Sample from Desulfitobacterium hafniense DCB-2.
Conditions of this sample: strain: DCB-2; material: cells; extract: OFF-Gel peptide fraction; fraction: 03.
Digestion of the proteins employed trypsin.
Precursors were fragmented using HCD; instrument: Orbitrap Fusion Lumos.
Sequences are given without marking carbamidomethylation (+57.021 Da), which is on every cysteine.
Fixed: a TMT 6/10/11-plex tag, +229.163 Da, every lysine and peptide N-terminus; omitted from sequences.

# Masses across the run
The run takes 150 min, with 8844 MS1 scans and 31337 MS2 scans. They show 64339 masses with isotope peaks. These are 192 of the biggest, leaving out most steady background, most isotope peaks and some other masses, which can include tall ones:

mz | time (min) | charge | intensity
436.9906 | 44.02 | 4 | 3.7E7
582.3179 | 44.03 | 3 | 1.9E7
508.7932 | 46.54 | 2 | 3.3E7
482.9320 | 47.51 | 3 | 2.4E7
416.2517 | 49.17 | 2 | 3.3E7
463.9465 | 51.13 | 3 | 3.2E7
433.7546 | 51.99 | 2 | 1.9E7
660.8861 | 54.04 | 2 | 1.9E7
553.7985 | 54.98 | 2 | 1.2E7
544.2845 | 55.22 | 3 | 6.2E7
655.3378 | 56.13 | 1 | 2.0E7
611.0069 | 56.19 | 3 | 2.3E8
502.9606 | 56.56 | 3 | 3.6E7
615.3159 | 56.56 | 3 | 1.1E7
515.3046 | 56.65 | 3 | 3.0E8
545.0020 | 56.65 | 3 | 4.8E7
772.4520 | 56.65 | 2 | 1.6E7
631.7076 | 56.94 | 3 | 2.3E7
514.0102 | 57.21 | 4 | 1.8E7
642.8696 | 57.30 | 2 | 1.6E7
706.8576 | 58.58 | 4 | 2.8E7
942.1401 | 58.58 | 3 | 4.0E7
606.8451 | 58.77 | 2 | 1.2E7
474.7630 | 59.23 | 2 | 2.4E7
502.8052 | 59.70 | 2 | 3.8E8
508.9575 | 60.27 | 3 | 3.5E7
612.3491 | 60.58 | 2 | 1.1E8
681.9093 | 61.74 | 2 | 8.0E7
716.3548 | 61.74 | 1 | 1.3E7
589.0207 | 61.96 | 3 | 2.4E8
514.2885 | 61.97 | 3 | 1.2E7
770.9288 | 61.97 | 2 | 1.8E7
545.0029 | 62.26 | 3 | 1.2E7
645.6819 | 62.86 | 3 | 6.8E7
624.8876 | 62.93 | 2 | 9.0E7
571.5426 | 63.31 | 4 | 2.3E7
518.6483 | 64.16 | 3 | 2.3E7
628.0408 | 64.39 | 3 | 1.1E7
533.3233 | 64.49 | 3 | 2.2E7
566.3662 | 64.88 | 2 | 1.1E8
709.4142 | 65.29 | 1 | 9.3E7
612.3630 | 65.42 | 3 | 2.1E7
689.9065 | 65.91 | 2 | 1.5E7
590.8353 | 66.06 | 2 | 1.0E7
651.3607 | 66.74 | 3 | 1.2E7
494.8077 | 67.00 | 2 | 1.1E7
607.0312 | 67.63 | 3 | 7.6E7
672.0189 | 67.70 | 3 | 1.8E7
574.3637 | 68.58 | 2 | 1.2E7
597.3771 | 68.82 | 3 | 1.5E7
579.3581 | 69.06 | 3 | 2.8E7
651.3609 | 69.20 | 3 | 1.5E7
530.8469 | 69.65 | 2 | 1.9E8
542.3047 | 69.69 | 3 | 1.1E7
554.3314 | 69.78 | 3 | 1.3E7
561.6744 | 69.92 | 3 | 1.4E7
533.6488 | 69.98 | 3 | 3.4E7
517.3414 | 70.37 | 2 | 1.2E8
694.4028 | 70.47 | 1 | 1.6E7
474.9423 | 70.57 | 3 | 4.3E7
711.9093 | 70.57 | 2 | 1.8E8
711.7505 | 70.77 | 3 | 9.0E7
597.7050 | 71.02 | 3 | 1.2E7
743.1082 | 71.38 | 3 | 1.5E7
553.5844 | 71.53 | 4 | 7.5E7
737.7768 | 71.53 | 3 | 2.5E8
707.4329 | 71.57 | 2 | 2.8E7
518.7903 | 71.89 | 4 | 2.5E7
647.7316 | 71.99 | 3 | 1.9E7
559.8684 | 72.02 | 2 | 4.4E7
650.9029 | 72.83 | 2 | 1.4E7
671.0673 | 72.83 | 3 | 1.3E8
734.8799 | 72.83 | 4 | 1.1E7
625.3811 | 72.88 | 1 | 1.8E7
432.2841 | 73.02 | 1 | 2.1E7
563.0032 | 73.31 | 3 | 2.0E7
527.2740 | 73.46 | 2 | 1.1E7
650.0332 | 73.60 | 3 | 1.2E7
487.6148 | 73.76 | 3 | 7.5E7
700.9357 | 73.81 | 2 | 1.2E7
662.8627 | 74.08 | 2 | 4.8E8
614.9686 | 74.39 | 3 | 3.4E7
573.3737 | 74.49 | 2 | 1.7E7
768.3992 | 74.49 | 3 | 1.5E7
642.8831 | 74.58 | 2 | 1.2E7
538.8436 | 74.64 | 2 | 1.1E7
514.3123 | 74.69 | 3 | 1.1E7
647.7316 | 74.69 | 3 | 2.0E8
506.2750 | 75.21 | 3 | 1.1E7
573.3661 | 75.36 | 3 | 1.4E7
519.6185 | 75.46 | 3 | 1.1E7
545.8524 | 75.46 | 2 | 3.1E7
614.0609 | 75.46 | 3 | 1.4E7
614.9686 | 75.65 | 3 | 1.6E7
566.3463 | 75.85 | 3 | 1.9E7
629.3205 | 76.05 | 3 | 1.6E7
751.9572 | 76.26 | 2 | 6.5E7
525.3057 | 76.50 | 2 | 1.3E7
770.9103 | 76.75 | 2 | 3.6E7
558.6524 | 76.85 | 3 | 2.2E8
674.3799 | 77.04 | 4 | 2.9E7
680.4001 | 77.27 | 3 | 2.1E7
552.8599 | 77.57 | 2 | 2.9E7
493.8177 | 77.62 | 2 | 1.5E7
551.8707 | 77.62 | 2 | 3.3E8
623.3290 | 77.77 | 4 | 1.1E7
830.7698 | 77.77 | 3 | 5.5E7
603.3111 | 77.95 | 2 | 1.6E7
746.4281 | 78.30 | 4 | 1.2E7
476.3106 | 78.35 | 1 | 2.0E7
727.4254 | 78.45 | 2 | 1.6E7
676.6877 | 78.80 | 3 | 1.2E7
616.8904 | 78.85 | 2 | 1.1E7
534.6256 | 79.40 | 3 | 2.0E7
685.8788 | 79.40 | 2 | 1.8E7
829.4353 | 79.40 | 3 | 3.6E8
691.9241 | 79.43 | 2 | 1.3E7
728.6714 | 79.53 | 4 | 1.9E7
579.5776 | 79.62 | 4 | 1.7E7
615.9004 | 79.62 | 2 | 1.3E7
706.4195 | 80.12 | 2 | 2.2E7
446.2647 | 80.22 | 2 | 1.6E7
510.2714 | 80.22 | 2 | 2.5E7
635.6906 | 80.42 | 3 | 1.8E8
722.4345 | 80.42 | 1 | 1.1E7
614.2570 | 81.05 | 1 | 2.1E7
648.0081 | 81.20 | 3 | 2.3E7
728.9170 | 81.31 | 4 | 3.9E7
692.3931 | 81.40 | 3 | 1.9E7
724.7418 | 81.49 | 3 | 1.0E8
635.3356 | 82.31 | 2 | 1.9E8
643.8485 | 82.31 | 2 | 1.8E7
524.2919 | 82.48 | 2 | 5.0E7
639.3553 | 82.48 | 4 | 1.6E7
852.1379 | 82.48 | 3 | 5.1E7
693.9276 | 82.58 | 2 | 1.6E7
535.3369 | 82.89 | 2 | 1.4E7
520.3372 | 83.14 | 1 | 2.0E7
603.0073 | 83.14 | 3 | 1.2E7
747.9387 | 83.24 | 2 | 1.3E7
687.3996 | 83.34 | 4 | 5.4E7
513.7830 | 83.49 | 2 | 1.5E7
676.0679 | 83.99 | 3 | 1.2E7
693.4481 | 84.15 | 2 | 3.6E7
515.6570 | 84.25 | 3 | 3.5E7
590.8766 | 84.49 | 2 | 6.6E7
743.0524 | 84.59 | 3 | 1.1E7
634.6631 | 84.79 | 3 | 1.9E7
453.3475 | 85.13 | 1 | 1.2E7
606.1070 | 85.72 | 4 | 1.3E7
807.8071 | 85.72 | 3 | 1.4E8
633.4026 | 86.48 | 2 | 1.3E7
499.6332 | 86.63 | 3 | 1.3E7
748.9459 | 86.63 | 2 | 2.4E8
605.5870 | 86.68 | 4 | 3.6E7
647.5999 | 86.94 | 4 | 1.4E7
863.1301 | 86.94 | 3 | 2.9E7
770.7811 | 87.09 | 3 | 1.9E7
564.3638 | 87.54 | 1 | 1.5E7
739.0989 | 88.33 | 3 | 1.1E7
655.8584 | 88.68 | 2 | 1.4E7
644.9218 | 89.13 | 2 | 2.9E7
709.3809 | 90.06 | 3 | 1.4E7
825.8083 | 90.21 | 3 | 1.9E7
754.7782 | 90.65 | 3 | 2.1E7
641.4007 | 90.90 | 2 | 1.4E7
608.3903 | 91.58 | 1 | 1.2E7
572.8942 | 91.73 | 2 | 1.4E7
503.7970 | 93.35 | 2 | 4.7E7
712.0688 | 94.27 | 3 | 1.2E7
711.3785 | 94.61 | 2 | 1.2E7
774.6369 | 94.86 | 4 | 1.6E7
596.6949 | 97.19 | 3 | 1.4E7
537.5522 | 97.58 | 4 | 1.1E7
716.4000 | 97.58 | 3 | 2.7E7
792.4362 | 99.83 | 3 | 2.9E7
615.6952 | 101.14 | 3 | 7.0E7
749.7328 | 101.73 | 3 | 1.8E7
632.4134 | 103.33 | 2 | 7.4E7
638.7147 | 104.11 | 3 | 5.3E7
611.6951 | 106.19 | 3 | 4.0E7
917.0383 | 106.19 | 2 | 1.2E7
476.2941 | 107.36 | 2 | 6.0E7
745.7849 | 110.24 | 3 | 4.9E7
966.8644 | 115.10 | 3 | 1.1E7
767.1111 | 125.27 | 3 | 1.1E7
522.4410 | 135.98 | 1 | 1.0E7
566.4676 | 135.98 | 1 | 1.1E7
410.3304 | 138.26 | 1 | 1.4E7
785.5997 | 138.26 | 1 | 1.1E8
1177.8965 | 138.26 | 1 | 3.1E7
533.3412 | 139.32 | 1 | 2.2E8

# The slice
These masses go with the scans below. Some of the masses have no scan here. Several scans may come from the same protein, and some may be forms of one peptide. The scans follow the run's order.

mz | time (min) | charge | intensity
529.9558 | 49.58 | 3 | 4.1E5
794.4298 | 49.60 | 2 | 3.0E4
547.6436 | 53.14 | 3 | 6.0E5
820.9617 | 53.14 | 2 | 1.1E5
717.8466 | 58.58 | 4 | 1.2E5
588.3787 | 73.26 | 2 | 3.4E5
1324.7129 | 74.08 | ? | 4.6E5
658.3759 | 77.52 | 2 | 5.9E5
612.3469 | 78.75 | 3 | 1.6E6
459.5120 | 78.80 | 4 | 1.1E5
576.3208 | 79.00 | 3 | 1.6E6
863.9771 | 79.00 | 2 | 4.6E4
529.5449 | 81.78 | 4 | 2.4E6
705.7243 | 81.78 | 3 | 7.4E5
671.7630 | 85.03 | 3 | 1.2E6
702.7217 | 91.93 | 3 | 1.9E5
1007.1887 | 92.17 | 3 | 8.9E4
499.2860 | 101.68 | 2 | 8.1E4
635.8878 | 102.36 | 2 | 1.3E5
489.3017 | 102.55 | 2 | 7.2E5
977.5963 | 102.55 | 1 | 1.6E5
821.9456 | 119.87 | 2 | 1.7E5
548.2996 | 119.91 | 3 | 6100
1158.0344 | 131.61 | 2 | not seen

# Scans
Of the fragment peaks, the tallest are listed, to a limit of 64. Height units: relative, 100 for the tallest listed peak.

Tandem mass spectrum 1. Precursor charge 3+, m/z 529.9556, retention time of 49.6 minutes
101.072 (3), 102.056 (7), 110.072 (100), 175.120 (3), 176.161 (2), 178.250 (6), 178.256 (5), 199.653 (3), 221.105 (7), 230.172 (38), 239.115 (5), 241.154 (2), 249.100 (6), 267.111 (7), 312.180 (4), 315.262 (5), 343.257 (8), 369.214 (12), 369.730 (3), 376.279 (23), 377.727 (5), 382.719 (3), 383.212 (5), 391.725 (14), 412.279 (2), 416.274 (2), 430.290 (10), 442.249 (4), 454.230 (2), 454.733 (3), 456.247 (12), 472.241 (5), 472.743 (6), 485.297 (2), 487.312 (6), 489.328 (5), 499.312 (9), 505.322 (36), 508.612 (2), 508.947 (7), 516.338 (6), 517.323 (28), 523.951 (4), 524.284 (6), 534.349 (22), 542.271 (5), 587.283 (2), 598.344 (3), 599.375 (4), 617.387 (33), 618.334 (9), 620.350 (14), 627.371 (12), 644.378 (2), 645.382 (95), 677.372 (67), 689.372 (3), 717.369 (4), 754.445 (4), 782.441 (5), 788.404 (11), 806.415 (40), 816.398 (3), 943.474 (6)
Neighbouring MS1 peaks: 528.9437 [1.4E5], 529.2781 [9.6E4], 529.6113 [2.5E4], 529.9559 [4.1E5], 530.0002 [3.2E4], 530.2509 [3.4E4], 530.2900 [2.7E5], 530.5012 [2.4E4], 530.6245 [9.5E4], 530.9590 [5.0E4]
ID: ISSQHEGDEK, probability 99%
Source protein: DNA 3'-5' helicase (Dhaf_0641, B8FV60)
Fragment matches:
376.279 y1
505.322 y2
620.350 y3
677.372 y4
806.415 y5
943.474 y6
472.241 y6++
343.257 b1
430.290 b2
517.323 b3
645.382 b4
782.441 b5
391.725 b5++
456.247 b6++
542.271 b8++
487.312 y2-H2O
788.404 y5-H2O
412.279 b2-H2O
499.312 b3-H2O
627.371 b4-H2O
382.719 b5-H2O++
383.212 b5-NH3++
315.262 a1
489.328 a3
617.387 a4
754.445 a5
523.951 p-H2O+++
524.284 p-NH3+++
239.115 int. HE-CO
249.100 int. HE-H2O
267.111 int. HE
101.072 immonium Q
102.056 immonium E
110.072 immonium H
230.172 intact tag

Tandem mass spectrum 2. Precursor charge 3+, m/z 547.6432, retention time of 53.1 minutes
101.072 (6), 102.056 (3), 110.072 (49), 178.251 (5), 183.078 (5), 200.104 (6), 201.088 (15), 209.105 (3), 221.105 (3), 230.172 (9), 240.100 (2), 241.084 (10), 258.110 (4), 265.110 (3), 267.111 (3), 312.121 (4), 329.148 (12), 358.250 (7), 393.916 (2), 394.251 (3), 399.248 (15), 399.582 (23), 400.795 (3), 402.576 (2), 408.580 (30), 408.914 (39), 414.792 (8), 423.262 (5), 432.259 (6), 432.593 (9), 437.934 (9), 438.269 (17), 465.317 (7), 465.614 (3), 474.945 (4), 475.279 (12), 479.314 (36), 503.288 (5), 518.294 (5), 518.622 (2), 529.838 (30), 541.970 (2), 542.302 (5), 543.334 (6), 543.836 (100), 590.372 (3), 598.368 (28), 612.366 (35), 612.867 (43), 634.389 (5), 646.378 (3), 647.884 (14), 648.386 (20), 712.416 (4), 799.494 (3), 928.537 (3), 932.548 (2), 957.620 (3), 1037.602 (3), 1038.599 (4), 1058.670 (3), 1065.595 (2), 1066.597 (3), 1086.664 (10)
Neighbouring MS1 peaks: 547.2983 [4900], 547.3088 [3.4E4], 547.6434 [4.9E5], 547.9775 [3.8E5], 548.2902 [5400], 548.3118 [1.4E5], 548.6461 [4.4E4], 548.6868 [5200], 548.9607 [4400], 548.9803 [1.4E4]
ID: QKLEEHAQEA, probability 95%
Source protein: AMP-dependent synthetase and ligase (Dhaf_3638, B8FQW8)
Fragment matches:
358.250 b2++
414.792 b3++
957.620 b4
479.314 b4++
1086.664 b5
543.836 b5++
612.366 b6++
647.884 b7++
201.088 y2-H2O
329.148 y3-H2O
1058.670 a5
541.970 p-NH3+++
101.072 immonium Q
102.056 immonium E
110.072 immonium H
230.172 intact tag
542.302 p-NH3+++ isotope
612.867 b6++ isotope
648.386 b7++ isotope

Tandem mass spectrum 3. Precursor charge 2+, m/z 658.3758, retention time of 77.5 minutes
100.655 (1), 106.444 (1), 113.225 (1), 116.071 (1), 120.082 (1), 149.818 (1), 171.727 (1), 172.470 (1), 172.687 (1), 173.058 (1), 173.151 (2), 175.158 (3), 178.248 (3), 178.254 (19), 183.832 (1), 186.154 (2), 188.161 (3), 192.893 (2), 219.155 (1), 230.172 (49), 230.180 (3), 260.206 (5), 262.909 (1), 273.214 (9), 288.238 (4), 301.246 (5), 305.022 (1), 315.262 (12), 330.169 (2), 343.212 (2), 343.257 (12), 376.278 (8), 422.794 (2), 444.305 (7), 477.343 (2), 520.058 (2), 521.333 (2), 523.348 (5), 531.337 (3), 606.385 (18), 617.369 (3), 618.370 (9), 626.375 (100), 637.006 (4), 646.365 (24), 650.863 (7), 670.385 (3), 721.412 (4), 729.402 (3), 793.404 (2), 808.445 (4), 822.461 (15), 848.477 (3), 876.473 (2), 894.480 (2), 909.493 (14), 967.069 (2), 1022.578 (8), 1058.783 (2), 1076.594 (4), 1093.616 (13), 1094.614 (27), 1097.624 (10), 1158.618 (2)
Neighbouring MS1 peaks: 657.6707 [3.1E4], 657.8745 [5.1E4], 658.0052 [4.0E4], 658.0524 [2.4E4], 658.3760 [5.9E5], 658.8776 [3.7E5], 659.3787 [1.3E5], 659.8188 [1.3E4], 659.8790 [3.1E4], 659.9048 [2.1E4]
ID: LTSDM(ox)FK, probability 99%
Source protein: DUF1330 domain-containing protein (Dhaf_0517, B8FUT8)
Fragment matches:
376.278 y1
523.348 y2
670.385 y3
343.257 b1
444.305 b2
531.337 b3
646.365 b4
793.404 b5
606.385 y3-CH4SO
721.412 y4-CH4SO
808.445 y5-CH4SO
909.493 y6-CH4SO
729.402 b5-CH4SO
876.473 b6-CH4SO
315.262 a1
618.370 a4
626.375 p-CH4SO++
120.082 immonium F
230.172 intact tag

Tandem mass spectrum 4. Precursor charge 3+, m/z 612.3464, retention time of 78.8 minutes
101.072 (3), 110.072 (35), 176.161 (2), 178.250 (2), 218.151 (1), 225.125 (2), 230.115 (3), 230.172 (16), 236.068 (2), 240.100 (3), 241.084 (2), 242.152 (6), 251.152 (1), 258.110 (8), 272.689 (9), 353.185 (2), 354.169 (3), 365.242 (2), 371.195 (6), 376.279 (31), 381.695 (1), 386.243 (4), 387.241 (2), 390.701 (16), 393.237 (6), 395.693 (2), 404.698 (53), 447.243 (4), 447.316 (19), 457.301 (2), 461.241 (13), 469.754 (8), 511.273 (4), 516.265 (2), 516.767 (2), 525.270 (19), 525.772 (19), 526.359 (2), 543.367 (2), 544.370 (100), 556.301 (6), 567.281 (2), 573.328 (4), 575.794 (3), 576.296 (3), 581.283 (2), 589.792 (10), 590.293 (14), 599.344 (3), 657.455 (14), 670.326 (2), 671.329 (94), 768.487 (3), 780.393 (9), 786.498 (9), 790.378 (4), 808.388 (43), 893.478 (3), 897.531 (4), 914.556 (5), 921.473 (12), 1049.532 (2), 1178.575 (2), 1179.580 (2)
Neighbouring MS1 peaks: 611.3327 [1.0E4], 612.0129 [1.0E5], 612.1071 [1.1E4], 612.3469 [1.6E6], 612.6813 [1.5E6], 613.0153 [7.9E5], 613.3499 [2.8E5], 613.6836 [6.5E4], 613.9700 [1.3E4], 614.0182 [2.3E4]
ID: YYDHLQELPAK, probability 99%
Source protein: Uroporphyrinogen decarboxylase (URO-D) domain-containing protein (Dhaf_0721, B8FVZ9)
Fragment matches:
376.279 y1
447.316 y2
544.370 y3
272.689 y3++
657.455 y4
786.498 y5
914.556 y6
393.237 b1
556.301 b2
671.329 b3
808.388 b4
404.698 b4++
921.473 b5
461.241 b5++
1049.532 b6
525.270 b6++
1178.575 b7
589.792 b7++
526.359 y3-H2O
768.487 y5-H2O
897.531 y6-NH3
790.378 b4-H2O
395.693 b4-H2O++
516.265 b6-H2O++
581.283 b7-NH3++
365.242 a1
780.393 a4
893.478 a5
230.115 int. QE-CO
240.100 int. QE-H2O
242.152 int. LQ
251.152 int. HL
258.110 int. QE
353.185 int. LQE-H2O
371.195 int. LQE
101.072 immonium Q
110.072 immonium H
230.172 intact tag
516.767 b6-H2O++ isotope
525.772 b6++ isotope
590.293 b7++ isotope
1179.580 b7 isotope

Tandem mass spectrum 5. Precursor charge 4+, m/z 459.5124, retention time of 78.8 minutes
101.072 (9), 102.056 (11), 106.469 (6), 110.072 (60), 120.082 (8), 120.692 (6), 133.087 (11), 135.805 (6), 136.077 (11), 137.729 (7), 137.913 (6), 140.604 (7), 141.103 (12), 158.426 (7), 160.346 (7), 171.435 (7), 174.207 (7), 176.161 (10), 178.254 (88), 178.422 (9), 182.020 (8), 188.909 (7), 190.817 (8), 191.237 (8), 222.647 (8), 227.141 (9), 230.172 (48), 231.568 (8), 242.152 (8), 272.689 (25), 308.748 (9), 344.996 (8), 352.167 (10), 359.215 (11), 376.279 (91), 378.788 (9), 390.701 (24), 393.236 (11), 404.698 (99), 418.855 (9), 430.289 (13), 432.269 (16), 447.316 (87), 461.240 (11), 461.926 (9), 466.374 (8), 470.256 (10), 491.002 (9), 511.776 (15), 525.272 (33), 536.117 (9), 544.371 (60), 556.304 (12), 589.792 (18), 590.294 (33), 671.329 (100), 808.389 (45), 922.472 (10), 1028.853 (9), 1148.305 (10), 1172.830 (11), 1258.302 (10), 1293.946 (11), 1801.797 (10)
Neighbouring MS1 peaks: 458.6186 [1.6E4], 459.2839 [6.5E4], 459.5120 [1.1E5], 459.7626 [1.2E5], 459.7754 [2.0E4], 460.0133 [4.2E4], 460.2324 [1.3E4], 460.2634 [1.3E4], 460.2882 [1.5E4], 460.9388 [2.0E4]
The same neutral mass as scan 4, at another charge and at about the same time. Shared peaks include scan 4's b4++, b5++, b6++, b7++, y1, y2, y3 and y3++.
ID: YYDHLQELPAK, probability 99%
Source protein: Uroporphyrinogen decarboxylase (URO-D) domain-containing protein (Dhaf_0721, B8FVZ9)
Fragment matches:
376.279 y1
447.316 y2
544.371 y3
272.689 y3++
393.236 b1
556.304 b2
671.329 b3
808.389 b4
404.698 b4++
461.240 b5++
525.272 b6++
589.792 b7++
430.289 y2-NH3
242.152 int. LQ
101.072 immonium Q
102.056 immonium E
110.072 immonium H
136.077 immonium Y
230.172 intact tag

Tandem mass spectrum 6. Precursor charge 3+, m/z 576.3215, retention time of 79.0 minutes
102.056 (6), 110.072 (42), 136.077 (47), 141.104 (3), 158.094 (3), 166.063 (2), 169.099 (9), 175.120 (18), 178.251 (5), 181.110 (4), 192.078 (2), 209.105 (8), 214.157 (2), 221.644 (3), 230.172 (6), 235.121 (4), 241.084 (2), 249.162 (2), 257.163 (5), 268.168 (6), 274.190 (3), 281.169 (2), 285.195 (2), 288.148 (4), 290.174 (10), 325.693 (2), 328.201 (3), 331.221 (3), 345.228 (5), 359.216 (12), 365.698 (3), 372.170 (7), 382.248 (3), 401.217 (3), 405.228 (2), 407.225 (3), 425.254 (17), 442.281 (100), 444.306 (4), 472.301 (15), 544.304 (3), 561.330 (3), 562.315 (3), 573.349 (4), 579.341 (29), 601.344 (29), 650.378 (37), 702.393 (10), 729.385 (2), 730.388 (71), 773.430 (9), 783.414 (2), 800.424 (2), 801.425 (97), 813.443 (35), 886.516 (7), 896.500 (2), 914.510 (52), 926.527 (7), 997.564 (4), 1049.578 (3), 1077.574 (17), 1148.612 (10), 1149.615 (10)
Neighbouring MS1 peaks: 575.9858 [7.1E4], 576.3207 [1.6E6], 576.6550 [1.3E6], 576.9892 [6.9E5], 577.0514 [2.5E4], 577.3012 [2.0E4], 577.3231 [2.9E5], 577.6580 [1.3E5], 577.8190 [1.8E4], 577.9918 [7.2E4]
ID: EIEEALYAHPAVR, probability 99%
Source protein: AMP-dependent synthetase and ligase (Dhaf_3638, B8FQW8)
Fragment matches:
175.120 y1
274.190 y2
345.228 y3
442.281 y4
221.644 y4++
579.341 y5
290.174 y5++
650.378 y6
325.693 y6++
813.443 y7
407.225 y7++
926.527 y8
997.564 y9
359.216 b1
472.301 b2
601.344 b3
730.388 b4
801.425 b5
914.510 b6
1077.574 b7
1148.612 b8
158.094 y1-NH3
257.163 y2-NH3
328.201 y3-NH3
425.254 y4-NH3
562.315 y5-NH3
783.414 b5-H2O
896.500 b6-H2O
331.221 a1
444.306 a2
573.349 a3
702.393 a4
773.430 a5
886.516 a6
1049.578 a7
141.104 int. PA-CO
169.099 int. PA
181.110 int. AH-CO
209.105 int. AH
235.121 int. HP
268.168 int. PAV
372.170 int. YAH
405.228 int. HPAV
102.056 immonium E
110.072 immonium H
136.077 immonium Y
230.172 intact tag
1149.615 b8 isotope

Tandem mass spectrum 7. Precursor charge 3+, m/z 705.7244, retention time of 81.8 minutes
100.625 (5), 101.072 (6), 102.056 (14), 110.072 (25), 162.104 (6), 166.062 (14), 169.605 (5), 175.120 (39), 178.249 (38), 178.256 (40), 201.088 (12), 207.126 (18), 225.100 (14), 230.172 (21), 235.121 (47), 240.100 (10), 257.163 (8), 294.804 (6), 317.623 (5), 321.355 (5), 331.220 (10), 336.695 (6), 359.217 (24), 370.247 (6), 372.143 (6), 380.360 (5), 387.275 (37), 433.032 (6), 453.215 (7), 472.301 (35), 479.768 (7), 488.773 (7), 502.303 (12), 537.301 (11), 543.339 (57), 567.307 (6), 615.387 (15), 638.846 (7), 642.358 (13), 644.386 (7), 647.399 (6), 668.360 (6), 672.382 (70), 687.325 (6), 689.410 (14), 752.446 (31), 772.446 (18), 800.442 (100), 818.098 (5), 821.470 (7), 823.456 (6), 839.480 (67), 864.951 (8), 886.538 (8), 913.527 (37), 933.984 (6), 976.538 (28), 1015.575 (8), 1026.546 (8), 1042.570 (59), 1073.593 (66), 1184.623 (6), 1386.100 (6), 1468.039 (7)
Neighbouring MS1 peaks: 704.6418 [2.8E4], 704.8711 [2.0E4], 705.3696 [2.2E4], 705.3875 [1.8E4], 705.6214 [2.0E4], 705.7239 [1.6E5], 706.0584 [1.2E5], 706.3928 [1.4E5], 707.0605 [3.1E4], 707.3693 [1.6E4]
ID: ELAEQLEPHSHLDLVR, probability 99%
Source protein: Endonuclease MutS2 (mutS2, B8G0M9)
Fragment matches:
175.120 y1
387.275 y3
502.303 y4
615.387 y5
752.446 y6
839.480 y7
976.538 y8
488.773 y8++
1073.593 y9
537.301 y9++
359.217 b1
472.301 b2
543.339 b3
672.382 b4
800.442 b5
913.527 b6
1042.570 b7
638.846 b9++
864.951 b13++
257.163 y2-NH3
370.247 y3-NH3
821.470 y7-H2O
479.768 y8-H2O++
1184.623 y10-H2O
331.220 a1
644.386 a4
772.446 a5
201.088 int. AE
207.126 int. PH-CO
225.100 int. HS
235.121 int. PH
453.215 int. SHLD
687.325 int. PHSHLD
101.072 immonium Q
102.056 immonium E
110.072 immonium H
230.172 intact tag

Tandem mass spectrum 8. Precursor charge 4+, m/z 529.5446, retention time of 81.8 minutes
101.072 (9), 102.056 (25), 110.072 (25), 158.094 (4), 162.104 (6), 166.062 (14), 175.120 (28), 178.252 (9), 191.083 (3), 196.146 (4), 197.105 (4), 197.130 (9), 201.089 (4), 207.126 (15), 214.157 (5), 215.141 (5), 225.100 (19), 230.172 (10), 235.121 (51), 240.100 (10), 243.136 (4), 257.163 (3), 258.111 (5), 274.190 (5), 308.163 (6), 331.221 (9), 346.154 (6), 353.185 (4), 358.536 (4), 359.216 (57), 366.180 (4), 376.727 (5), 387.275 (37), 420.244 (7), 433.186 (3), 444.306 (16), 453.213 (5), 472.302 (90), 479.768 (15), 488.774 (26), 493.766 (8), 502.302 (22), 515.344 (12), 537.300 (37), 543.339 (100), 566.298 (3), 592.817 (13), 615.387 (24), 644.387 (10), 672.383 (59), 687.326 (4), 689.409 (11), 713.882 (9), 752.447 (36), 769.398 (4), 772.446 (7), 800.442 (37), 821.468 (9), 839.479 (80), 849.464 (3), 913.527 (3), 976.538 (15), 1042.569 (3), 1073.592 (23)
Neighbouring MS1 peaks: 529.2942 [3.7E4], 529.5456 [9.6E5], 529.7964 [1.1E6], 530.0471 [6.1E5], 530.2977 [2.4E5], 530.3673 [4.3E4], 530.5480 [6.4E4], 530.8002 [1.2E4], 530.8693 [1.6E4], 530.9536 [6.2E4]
The same neutral mass as scan 7, at another charge and at about the same time. Shared peaks include scan 7's y4, y5, y6, y7, y8, y8++, y9 and y9++.
ID: ELAEQLEPHSHLDLVR, probability 99%
Source protein: Endonuclease MutS2 (mutS2, B8G0M9)
Fragment matches:
175.120 y1
274.190 y2
387.275 y3
502.302 y4
615.387 y5
752.447 y6
376.727 y6++
839.479 y7
420.244 y7++
976.538 y8
488.774 y8++
1073.592 y9
537.300 y9++
358.536 y9+++
359.216 b1
472.302 b2
543.339 b3
672.383 b4
800.442 b5
913.527 b6
1042.569 b7
158.094 y1-NH3
257.163 y2-NH3
821.468 y7-H2O
479.768 y8-H2O++
592.817 y10-H2O++
713.882 y12-NH3++
331.221 a1
444.306 a2
515.344 a3
644.387 a4
772.446 a5
197.105 int. HS-CO
201.089 int. AE
207.126 int. PH-CO
215.141 int. LE-CO
225.100 int. HS
235.121 int. PH
240.100 int. EQ-H2O
243.136 int. LE
258.111 int. EQ
366.180 int. HLD
453.213 int. SHLD
687.326 int. PHSHLD
101.072 immonium Q
102.056 immonium E
110.072 immonium H
230.172 intact tag

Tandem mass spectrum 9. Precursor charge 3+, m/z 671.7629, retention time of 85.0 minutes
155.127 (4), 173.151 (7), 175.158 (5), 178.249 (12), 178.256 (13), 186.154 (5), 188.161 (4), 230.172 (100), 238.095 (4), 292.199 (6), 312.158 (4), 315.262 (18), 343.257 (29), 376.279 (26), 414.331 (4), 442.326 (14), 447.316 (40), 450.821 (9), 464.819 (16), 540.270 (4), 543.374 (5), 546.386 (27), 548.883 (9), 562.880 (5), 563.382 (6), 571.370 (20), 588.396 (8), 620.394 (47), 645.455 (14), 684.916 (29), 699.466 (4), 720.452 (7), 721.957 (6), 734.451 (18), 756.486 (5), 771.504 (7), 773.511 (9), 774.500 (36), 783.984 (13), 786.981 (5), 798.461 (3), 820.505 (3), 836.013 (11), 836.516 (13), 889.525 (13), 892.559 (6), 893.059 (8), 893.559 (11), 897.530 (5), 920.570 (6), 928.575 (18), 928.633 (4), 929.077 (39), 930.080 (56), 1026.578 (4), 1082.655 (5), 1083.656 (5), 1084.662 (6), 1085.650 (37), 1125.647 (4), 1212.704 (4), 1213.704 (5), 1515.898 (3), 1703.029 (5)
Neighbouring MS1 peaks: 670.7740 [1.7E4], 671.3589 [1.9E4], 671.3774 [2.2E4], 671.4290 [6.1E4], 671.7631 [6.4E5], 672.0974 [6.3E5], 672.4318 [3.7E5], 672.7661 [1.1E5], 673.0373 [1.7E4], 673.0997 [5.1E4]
ID: IVEKPVDEVVAK, probability 99%
Source protein: NLP/P60 protein (Dhaf_2593, B8FVB1)
Fragment matches:
376.279 y1
447.316 y2
546.386 y3
645.455 y4
774.500 y5
889.525 y6
1085.650 y8
721.957 y9++
836.013 y11++
343.257 b1
442.326 b2
571.370 b3
928.633 b4
464.819 b4++
562.880 b6++
620.394 b7++
684.916 b8++
734.451 b9++
783.984 b10++
756.486 y5-H2O
315.262 a1
414.331 a2
543.374 a3
312.158 int. PVD
540.270 int. PVDEV
230.172 intact tag
563.382 b6++ isotope
836.516 y11++ isotope

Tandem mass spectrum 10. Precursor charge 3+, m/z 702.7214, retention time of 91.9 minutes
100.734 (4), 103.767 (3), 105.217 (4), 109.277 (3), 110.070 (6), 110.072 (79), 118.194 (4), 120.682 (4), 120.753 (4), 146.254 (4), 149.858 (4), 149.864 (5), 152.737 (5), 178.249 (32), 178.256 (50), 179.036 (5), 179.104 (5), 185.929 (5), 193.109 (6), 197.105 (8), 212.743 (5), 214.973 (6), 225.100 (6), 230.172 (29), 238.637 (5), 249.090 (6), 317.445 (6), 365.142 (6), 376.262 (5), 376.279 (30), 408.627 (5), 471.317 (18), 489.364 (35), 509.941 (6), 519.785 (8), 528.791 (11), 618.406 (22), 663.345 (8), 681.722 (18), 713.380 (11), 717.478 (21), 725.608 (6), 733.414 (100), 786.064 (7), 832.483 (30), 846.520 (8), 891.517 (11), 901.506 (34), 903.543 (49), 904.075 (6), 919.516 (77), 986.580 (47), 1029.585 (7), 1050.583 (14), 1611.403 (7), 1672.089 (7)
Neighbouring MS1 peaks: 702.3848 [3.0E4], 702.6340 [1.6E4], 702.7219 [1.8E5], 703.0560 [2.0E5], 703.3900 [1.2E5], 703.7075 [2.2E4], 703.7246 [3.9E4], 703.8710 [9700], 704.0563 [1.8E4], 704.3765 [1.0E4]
ID: AGLFDVSHM(ox)GEVELK, probability 99%
Source protein: Aminomethyltransferase (gcvT, B8FT33)
Fragment matches:
376.279 y1
489.364 y2
618.406 y3
717.478 y4
846.520 y5
903.543 y6
1050.583 y7
471.317 b3
733.414 b5
832.483 b6
919.516 b7
528.791 b8++
986.580 y7-CH4SO
901.506 b7-H2O
519.785 b8-H2O++
891.517 a7
197.105 int. SH-CO
225.100 int. SH
110.072 immonium H
230.172 intact tag

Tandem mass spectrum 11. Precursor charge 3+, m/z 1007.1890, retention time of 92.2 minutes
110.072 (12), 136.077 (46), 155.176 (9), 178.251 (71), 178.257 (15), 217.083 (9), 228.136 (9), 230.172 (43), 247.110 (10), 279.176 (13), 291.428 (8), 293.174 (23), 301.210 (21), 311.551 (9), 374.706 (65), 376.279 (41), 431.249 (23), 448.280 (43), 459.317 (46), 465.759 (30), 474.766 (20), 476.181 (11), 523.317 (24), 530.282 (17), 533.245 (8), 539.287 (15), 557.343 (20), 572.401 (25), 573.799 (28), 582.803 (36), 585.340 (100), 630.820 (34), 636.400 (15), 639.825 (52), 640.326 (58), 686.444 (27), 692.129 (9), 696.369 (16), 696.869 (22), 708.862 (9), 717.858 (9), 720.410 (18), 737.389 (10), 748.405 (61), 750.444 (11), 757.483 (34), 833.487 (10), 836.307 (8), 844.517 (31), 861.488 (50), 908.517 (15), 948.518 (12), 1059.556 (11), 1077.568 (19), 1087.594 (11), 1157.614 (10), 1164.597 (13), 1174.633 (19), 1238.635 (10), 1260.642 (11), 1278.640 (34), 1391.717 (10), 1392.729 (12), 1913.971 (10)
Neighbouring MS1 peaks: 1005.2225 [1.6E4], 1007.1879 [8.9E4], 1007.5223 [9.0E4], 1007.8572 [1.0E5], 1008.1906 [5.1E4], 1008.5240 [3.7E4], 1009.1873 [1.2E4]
ID: AFHYLSESNIVQYSDQSANIM(ox)K, probability 99%
Source protein: Uroporphyrinogen decarboxylase (URO-D) domain-containing protein (Dhaf_0721, B8FVZ9)
Fragment matches:
376.279 y1
523.317 y2
636.400 y3
750.444 y4
908.517 y6
1238.635 y9
301.210 b1
448.280 b2
585.340 b3
293.174 b3++
748.405 b4
374.706 b4++
861.488 b5
431.249 b5++
948.518 b6
474.766 b6++
1077.568 b7
539.287 b7++
1164.597 b8
582.803 b8++
1278.640 b9
639.825 b9++
1391.717 b10
696.369 b10++
459.317 y2-CH4SO
572.401 y3-CH4SO
686.444 y4-CH4SO
757.483 y5-CH4SO
844.517 y6-CH4SO
1174.633 y9-CH4SO
465.759 b6-H2O++
1059.556 b7-H2O
530.282 b7-H2O++
573.799 b8-H2O++
1260.642 b9-H2O
630.820 b9-H2O++
737.389 b11-NH3++
557.343 a3
720.410 a4
217.083 int. SE
228.136 int. NI
110.072 immonium H
136.077 immonium Y
230.172 intact tag
640.326 b9++ isotope
696.869 b10++ isotope
1392.729 b10 isotope

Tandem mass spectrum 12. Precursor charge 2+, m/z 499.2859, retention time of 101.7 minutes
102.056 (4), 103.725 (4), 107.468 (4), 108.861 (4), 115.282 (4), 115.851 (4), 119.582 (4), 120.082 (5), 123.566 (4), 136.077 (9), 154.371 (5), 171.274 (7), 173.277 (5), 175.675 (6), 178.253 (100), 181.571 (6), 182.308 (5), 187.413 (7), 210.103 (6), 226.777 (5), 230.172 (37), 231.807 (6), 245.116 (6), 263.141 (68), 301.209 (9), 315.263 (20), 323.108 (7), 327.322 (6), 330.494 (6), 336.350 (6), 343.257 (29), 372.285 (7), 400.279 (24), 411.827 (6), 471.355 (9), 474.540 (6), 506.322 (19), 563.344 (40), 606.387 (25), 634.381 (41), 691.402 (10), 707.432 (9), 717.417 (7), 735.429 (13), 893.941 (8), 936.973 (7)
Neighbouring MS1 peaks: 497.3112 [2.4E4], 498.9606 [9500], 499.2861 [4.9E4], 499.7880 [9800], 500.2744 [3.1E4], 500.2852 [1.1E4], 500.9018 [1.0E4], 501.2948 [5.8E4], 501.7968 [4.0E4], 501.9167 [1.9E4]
ID: IYGATPF, probability 95%
Source protein: Uncharacterized protein (Dhaf_4512, B8FWL5)
Fragment matches:
263.141 y2
343.257 b1
506.322 b2
563.344 b3
634.381 b4
735.429 b5
717.417 b5-H2O
315.263 a1
606.387 a4
707.432 a5
120.082 immonium F
136.077 immonium Y
230.172 intact tag

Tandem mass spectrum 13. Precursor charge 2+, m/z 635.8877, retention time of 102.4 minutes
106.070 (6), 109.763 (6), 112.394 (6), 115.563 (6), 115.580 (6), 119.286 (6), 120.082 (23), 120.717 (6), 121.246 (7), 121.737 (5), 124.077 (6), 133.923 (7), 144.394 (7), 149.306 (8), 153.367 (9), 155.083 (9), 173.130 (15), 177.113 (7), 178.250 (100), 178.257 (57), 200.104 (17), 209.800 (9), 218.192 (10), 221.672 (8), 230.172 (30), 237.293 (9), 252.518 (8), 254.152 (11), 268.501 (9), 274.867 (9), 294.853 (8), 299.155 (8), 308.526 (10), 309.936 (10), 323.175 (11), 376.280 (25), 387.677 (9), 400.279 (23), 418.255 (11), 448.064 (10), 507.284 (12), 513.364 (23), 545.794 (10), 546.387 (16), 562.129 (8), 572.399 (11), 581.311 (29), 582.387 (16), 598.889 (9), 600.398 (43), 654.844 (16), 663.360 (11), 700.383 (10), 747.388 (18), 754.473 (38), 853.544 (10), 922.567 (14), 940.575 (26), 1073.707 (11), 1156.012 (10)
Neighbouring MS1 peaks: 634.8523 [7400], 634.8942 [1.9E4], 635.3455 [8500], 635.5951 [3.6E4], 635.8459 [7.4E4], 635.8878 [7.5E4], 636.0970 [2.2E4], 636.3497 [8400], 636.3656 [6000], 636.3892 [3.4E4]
ID: GILSPGVSLQA, probability 99%
Source protein: D-lactate dehydrogenase (cytochrome) (Dhaf_0707, B8FVY5)
Fragment matches:
400.279 b2
513.364 b3
600.398 b4
754.473 b6
853.544 b7
940.575 b8
200.104 y2-H2O
582.387 b4-H2O
922.567 b8-H2O
572.399 a4
254.152 int. PGV
230.172 intact tag

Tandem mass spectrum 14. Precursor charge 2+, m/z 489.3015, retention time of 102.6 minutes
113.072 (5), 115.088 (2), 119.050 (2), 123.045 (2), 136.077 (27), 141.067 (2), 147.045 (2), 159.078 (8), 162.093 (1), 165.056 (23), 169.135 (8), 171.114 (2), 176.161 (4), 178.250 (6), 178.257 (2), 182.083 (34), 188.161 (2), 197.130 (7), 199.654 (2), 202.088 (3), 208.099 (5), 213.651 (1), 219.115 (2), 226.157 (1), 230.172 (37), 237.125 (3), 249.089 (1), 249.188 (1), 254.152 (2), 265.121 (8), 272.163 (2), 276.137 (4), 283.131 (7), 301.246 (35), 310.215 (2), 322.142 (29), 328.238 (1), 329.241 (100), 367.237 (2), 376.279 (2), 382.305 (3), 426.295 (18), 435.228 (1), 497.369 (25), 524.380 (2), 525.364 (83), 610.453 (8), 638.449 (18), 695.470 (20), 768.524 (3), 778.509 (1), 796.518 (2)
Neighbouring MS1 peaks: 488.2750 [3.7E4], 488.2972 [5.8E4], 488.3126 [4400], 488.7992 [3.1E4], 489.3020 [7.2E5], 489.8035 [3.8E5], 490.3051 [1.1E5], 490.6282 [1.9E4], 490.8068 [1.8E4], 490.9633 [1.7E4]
ID: VPVLGTY, probability 99%
Source protein: Uroporphyrinogen decarboxylase (URO-D) domain-containing protein (Dhaf_0721, B8FVZ9)
Fragment matches:
182.083 y1
283.131 y2
329.241 b1
426.295 b2
525.364 b3
638.449 b4
695.470 b5
796.518 b6
265.121 y2-H2O
322.142 y3-H2O
435.228 y4-H2O
778.509 b6-H2O
301.246 a1
497.369 a3
610.453 a4
768.524 a6
141.067 int. GT-H2O
159.078 int. GT
169.135 int. PV-CO
171.114 int. LG
197.130 int. PV
254.152 int. LGT-H2O
272.163 int. LGT
310.215 int. PVL
367.237 int. PVLG
136.077 immonium Y
230.172 intact tag

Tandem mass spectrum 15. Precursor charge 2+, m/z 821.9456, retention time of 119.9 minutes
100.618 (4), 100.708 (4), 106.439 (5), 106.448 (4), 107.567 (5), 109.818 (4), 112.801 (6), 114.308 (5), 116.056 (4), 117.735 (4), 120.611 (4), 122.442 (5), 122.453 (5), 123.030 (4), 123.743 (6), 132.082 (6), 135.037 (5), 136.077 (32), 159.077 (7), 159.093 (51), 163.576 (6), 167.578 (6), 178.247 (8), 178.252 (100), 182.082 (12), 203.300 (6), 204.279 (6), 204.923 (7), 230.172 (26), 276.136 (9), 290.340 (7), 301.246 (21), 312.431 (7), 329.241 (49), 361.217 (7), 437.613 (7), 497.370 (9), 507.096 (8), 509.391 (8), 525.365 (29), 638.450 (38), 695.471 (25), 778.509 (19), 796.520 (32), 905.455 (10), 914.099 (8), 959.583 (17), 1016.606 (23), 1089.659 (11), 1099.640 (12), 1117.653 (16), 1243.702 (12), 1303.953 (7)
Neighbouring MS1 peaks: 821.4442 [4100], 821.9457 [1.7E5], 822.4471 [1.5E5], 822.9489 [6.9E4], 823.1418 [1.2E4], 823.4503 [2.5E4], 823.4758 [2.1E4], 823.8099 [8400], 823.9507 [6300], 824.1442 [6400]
Against scan 14, this peptide measures about 665.29 Da heavier. The peaks in common include that scan's b1, b3, b4, b5, b6 and y1.
ID: VPVLGTYGTWSAY, probability 99%
Source protein: Uroporphyrinogen decarboxylase (URO-D) domain-containing protein (Dhaf_0721, B8FVZ9)
Fragment matches:
182.082 y1
329.241 b1
525.365 b3
638.450 b4
695.471 b5
796.520 b6
959.583 b7
1016.606 b8
1117.653 b9
778.509 b6-H2O
1099.640 b9-H2O
301.246 a1
497.370 a3
1089.659 a9
159.077 int. GT
136.077 immonium Y
159.093 immonium W
230.172 intact tag

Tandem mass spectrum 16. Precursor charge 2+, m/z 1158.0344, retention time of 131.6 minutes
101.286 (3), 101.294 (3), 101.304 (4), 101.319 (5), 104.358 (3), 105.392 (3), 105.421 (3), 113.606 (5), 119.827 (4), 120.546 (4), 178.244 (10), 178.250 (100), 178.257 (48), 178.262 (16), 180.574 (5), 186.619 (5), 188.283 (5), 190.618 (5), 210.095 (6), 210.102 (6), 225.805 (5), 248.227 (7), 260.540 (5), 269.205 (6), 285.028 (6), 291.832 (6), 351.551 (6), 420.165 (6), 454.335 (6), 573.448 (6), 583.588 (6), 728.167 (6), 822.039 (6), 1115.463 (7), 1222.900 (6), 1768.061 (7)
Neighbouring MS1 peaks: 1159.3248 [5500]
ID: no peptide assigned

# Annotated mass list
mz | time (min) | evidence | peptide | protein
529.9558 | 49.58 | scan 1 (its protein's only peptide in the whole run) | ISSQHEGDEK | DNA 3'-5' helicase (B8FV60) (rests on one peptide)
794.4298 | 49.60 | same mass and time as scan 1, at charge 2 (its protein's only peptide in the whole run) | ISSQHEGDEK | DNA 3'-5' helicase (B8FV60) (rests on one peptide)
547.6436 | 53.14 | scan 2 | QKLEEHAQEA | AMP-dependent synthetase and ligase (B8FQW8)
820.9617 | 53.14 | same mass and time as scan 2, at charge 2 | QKLEEHAQEA | AMP-dependent synthetase and ligase (B8FQW8)
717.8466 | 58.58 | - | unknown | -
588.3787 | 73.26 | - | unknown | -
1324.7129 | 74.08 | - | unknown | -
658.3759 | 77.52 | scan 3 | LTSDM(ox)FK | DUF1330 domain-containing protein (B8FUT8)
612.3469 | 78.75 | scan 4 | YYDHLQELPAK | Uroporphyrinogen decarboxylase (URO-D) domain-containing protein (B8FVZ9)
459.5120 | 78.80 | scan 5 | YYDHLQELPAK | Uroporphyrinogen decarboxylase (URO-D) domain-containing protein (B8FVZ9)
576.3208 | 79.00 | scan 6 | EIEEALYAHPAVR | AMP-dependent synthetase and ligase (B8FQW8)
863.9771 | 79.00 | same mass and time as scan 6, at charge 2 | EIEEALYAHPAVR | AMP-dependent synthetase and ligase (B8FQW8)
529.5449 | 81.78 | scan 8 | ELAEQLEPHSHLDLVR | mutS2
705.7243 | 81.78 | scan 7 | ELAEQLEPHSHLDLVR | mutS2
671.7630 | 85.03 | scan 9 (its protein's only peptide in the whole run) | IVEKPVDEVVAK | NLP/P60 protein (B8FVB1) (rests on one peptide)
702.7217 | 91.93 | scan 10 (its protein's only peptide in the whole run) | AGLFDVSHM(ox)GEVELK | gcvT (rests on one peptide)
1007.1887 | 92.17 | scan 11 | AFHYLSESNIVQYSDQSANIM(ox)K | Uroporphyrinogen decarboxylase (URO-D) domain-containing protein (B8FVZ9)
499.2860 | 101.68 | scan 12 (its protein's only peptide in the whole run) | IYGATPF | Uncharacterized protein (B8FWL5) (rests on one peptide)
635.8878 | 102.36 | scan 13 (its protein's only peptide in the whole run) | GILSPGVSLQA | D-lactate dehydrogenase (cytochrome) (B8FVY5) (rests on one peptide)
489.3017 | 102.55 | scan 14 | VPVLGTY | Uroporphyrinogen decarboxylase (URO-D) domain-containing protein (B8FVZ9)
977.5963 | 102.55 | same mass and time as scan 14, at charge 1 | VPVLGTY | Uroporphyrinogen decarboxylase (URO-D) domain-containing protein (B8FVZ9)
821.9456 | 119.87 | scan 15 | VPVLGTYGTWSAY | Uroporphyrinogen decarboxylase (URO-D) domain-containing protein (B8FVZ9)
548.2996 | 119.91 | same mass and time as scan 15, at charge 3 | VPVLGTYGTWSAY | Uroporphyrinogen decarboxylase (URO-D) domain-containing protein (B8FVZ9)
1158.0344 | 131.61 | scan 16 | unknown | -

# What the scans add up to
- Scans 2 and 6: 2 peptides of AMP-dependent synthetase and ligase (Dhaf_3638, B8FQW8). These scans cover residues 447-459 and 534-543 of its 543 residues.
- Scans 4, 5, 11, 14 and 15: 4 peptides of Uroporphyrinogen decarboxylase (URO-D) domain-containing protein (Dhaf_0721, B8FVZ9). These scans cover residues 27-39, 89-110 and 290-300 of its 391 residues.